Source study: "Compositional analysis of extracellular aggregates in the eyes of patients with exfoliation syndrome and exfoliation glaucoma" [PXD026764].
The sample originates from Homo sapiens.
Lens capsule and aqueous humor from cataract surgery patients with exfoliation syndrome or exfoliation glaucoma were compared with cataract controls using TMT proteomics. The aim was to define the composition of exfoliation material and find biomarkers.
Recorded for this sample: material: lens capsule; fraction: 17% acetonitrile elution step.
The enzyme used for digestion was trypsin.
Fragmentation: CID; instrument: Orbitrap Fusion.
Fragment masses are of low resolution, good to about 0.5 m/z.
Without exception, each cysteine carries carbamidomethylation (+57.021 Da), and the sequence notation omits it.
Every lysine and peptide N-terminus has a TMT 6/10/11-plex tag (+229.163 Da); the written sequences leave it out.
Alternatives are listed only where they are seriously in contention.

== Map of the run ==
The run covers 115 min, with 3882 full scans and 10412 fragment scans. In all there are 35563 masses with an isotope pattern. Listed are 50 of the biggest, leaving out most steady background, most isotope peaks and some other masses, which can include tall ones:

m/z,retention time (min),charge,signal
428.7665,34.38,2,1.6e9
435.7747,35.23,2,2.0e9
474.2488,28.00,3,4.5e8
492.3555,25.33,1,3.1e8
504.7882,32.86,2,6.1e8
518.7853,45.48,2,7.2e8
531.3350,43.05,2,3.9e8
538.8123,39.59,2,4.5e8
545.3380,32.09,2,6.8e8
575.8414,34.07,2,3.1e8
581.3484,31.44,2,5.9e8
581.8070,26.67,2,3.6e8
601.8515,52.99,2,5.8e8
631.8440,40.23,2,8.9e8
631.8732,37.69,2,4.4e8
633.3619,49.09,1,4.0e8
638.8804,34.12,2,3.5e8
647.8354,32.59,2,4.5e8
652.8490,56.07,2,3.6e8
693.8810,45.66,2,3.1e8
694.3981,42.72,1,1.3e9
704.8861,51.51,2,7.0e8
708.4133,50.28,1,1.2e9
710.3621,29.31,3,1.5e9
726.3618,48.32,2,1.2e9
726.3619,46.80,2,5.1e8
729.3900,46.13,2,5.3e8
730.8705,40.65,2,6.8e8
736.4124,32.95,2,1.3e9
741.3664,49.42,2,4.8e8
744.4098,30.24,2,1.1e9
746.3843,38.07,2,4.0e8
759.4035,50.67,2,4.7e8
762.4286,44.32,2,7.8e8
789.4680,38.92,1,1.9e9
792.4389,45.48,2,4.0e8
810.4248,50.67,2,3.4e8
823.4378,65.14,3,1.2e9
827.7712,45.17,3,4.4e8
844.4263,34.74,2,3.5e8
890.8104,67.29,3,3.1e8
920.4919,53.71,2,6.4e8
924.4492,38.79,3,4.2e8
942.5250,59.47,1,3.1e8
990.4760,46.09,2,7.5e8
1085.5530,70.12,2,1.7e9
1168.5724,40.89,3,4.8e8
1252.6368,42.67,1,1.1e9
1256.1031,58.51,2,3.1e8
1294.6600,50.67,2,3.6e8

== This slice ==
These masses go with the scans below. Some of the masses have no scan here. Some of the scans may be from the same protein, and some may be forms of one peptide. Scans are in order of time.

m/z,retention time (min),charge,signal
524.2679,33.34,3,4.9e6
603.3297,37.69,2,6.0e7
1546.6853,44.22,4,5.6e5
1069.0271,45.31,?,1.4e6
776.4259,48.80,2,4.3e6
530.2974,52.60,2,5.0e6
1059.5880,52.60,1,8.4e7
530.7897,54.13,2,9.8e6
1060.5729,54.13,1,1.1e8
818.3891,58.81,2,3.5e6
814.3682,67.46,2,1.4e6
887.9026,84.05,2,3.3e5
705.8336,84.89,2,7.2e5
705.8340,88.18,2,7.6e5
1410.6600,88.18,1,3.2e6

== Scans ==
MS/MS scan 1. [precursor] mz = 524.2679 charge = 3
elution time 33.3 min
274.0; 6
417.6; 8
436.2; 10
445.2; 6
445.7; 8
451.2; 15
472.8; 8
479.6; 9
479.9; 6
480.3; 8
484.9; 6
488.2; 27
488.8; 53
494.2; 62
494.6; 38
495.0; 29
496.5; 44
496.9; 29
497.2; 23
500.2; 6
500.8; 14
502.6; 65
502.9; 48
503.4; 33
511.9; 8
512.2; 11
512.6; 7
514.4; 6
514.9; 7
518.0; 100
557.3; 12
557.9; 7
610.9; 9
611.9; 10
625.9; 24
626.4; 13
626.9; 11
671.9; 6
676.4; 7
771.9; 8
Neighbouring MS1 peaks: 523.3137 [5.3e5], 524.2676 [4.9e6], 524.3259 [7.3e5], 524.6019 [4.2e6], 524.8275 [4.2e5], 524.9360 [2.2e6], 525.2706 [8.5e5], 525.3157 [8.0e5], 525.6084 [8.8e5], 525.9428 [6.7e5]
Matched peaks: no assignments
Best match: unassigned

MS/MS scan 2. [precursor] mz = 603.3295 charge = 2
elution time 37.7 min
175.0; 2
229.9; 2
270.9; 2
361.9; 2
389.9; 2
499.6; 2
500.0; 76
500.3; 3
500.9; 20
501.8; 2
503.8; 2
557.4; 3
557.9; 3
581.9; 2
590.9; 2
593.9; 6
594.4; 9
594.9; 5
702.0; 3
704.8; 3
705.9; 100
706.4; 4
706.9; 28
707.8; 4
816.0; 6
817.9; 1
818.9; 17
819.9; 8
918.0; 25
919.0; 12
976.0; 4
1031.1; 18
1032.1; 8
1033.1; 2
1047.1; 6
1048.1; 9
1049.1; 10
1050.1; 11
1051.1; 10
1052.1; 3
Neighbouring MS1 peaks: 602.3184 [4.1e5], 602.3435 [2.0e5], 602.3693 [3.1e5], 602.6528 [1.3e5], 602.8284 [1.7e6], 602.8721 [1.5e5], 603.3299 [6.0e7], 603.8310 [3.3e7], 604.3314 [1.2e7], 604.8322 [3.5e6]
Matched peaks:
270.9: y2-NH3
389.9: b1
500.0: y4
503.8: b2
590.9: b3
593.9: prec-H2O^2+
702.0: y6
705.9: b4
816.0: y7
818.9: b5
819.9: b5 M+1
918.0: b6
919.0: b6 M+1
1031.1: b7
1032.1: b7 M+1
Best match: CNSDIVIR (98%)

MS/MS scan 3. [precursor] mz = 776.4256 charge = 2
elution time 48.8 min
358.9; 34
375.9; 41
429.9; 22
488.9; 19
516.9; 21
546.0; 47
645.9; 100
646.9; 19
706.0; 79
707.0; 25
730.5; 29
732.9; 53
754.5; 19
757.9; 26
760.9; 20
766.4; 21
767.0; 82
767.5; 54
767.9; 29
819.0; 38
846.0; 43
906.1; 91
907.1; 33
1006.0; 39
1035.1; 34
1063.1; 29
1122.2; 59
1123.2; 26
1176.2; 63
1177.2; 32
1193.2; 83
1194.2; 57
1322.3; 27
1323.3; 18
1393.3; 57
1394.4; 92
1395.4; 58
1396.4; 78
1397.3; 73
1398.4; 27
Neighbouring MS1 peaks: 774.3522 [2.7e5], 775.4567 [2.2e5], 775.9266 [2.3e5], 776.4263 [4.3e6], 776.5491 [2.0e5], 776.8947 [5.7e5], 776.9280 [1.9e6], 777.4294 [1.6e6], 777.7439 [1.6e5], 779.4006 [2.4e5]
Matched peaks:
358.9: b1
375.9: y1
429.9: b2
488.9: y2 or a3
516.9: b3
546.0: y3
645.9: b4
646.9: b4 M+1
706.0: y4
707.0: y4 M+1
732.9: b5
767.0: prec-H2O^2+
819.0: y5
846.0: b6
906.1: y6
907.1: y6 M+1
1006.0: b7
1035.1: y7
1063.1: b8
1122.2: y8
1123.2: y8 M+1
1176.2: b9
1177.2: b9 M+1
1193.2: y9
1194.2: y9 M+1
Best match: EASESLCGLK (99%)

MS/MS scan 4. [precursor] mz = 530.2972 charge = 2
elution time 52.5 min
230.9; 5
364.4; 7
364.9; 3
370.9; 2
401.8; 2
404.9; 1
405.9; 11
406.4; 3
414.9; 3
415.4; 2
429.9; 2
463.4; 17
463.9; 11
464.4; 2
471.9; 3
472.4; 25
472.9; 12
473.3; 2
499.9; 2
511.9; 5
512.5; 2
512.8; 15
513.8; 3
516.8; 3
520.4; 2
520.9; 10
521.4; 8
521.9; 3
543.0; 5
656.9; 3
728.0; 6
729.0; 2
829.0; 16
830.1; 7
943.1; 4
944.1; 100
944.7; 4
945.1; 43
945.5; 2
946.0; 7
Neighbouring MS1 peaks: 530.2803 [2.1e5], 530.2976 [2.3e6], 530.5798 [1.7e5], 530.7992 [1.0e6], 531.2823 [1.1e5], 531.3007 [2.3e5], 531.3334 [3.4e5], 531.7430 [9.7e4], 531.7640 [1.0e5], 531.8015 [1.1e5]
Matched peaks:
230.9: y2
429.9: b2
516.8: y5
520.9: prec-H2O^2+
543.0: b3
656.9: b4
728.0: b5
729.0: b5 M+1
829.0: b6
830.1: b6 M+1
944.1: b7
Best match: SIINATDP (90%)

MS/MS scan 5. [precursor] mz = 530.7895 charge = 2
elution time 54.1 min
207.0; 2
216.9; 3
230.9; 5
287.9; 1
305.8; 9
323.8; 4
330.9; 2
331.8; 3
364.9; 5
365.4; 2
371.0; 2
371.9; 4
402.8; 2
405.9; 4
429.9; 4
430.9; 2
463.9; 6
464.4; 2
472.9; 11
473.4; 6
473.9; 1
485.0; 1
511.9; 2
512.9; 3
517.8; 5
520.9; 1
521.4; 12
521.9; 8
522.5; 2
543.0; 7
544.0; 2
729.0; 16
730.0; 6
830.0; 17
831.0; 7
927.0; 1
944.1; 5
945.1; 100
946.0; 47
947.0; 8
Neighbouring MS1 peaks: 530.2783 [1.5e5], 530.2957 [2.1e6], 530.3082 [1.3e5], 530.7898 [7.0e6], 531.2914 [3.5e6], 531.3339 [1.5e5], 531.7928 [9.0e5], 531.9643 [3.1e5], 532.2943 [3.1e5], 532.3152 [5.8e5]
Relative to scan 4, the neutral mass is about 0.98 Da heavier. Recurring here: that scan's b2, b3 and y2.
Matched peaks:
230.9: y2
331.8: y3
402.8: y4
429.9: b2
517.8: y5
521.4: prec-H2O^2+
543.0: b3
544.0: b3 M+1
729.0: b5
730.0: b5 M+1
830.0: b6
831.0: b6 M+1
945.1: b7
946.0: b7 M+1
Best match: SIIN(deam)ATDP (90%)

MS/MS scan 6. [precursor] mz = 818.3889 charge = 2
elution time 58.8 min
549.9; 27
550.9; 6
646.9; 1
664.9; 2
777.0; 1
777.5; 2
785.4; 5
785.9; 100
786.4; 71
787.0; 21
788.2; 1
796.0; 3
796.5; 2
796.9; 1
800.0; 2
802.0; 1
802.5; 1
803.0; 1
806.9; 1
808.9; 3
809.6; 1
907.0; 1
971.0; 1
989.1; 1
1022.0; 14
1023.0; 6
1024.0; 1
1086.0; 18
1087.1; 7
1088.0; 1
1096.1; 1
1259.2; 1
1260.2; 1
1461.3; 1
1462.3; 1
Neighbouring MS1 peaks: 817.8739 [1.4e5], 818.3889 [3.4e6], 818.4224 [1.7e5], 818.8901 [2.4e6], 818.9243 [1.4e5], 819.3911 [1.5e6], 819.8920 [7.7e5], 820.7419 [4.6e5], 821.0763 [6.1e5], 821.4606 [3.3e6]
Matched peaks:
549.9: y4
550.9: y4 M+1
808.9: prec-H2O^2+
1086.0: b7
1087.1: b7 M+1
Best match: M(ox)YTGLCN(deam)FVER (40%)

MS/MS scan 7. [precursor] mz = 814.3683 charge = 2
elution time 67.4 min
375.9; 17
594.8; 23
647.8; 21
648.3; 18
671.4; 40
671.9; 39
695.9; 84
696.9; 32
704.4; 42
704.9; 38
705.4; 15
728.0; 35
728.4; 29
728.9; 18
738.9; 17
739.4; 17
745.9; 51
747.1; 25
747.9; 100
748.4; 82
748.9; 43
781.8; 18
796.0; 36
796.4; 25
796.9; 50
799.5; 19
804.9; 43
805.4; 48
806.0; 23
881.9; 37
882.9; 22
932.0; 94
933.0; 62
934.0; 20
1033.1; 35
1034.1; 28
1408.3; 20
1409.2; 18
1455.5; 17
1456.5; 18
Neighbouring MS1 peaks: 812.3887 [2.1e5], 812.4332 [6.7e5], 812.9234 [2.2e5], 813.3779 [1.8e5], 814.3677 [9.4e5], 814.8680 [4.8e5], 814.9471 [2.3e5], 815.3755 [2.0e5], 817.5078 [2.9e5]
Matched peaks:
594.8: y5
695.9: y6
696.9: y6 M+1
728.0: b4-H2O
745.9: b4
747.1: b4 M+1
805.4: prec-H2O^2+
881.9: y7
882.9: y7 M+1
932.0: b5
933.0: b5 M+1
1033.1: b6
1034.1: b6 M+1
1408.3: b9
1409.2: b9 M+1
Best match: NECLWTDM(ox)LSN (65%)

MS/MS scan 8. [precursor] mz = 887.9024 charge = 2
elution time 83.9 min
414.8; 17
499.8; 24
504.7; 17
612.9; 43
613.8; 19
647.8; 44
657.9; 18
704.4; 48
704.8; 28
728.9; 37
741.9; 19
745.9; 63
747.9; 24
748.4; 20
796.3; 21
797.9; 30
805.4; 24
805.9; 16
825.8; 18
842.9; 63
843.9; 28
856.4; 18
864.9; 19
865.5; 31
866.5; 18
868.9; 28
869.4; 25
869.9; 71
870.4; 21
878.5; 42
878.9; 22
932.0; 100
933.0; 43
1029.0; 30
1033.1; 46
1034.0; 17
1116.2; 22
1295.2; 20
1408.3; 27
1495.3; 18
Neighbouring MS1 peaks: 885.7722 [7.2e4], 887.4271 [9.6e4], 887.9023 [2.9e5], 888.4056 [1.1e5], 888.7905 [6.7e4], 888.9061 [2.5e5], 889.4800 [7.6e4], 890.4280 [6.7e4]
Matched peaks:
728.9: b4-NH3
741.9: y6
745.9: b4
842.9: y7
843.9: y7 M+1
878.5: prec-H2O^2+
932.0: b5
933.0: b5 M+1
1029.0: y8
1033.1: b6
1034.0: b6 M+1
1295.2: b8
1408.3: b9
1495.3: b10
Best match: NECLWTDM(ox)LSNF (99%)

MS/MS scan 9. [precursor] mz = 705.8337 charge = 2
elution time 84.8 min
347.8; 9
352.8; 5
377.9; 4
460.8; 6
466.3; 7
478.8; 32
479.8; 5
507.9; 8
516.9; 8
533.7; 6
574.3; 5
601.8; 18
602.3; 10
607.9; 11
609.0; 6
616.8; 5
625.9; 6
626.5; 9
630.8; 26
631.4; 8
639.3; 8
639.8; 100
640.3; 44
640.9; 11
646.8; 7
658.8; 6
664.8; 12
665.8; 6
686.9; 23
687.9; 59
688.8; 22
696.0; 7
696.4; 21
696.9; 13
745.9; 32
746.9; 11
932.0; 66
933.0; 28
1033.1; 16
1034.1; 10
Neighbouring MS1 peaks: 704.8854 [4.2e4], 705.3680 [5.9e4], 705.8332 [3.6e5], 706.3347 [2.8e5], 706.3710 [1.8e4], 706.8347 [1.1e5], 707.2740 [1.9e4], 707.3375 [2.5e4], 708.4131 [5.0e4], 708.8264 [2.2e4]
Matched peaks:
377.9: y3
460.8: y4-H2O
478.8: y4
479.8: y4 M+1
664.8: y5
665.8: y5 M+1
696.4: prec-H2O^2+
745.9: b4
746.9: b4 M+1
932.0: b5
933.0: b5 M+1
1033.1: b6
1034.1: b6 M+1
Best match: NECLWTDML (25%)

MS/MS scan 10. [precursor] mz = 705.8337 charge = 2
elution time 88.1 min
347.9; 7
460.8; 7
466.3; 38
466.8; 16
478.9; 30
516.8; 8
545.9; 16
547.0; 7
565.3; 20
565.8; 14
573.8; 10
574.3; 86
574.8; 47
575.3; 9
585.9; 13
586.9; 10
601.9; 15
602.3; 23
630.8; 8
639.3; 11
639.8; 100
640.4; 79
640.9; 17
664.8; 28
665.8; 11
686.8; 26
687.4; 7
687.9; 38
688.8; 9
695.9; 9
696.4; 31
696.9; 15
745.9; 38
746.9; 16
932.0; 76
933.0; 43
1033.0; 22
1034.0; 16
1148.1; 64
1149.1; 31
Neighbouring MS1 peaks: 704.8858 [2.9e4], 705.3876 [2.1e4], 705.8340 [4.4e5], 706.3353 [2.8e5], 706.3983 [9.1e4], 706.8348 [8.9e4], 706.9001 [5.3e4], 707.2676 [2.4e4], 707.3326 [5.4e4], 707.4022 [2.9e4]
Compared with scan 8, the neutral mass is about 364.14 Da lighter. Shared peaks include that scan's b4, b5 and b6. Moved by the same mass: scan 8's y7 to 478.9 (y4 here), y8 to 664.8 (y5 here).
Matched peaks:
460.8: y4-H2O
478.9: y4
664.8: y5
665.8: y5 M+1
696.4: prec-H2O^2+
745.9: b4
746.9: b4 M+1
932.0: b5
933.0: b5 M+1
1033.0: b6
1034.0: b6 M+1
1148.1: b7
1149.1: b7 M+1
Best match: NECLWTDML (95%)

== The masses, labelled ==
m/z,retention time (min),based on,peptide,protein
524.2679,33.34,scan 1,unknown,-
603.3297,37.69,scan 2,CNSDIVIR,TIMP3 (or a close relative)
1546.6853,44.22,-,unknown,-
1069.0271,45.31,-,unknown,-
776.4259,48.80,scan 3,EASESLCGLK,TIMP3
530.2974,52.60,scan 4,SIINATDP,TIMP3
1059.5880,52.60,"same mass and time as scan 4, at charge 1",SIINATDP,TIMP3
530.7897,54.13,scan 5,SIIN(deam)ATDP,TIMP3
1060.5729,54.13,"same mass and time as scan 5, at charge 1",SIIN(deam)ATDP,TIMP3
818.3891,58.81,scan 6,M(ox)YTGLCN(deam)FVER (only a guess),"TIMP3, if the peptide is right"
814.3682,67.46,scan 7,NECLWTDM(ox)LSN (uncertain),"TIMP3, if the peptide is right"
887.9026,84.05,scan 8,NECLWTDM(ox)LSNF,TIMP3
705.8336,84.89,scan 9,NECLWTDML (only a guess),"TIMP3, if the peptide is right"
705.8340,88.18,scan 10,NECLWTDML,TIMP3
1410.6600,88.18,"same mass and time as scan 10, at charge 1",NECLWTDML,TIMP3

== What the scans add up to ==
- Scans 2, 3, 4, 5, 8 and 10: 5 peptides of Metalloproteinase inhibitor 3 (TIMP3, P35625). These scans cover residues 36-43, 85-94, 161-172 and 204-211 of its 211 residues. 1 of the peptides could also come from a close relative. Scans 6, 7 and 9 may belong here too.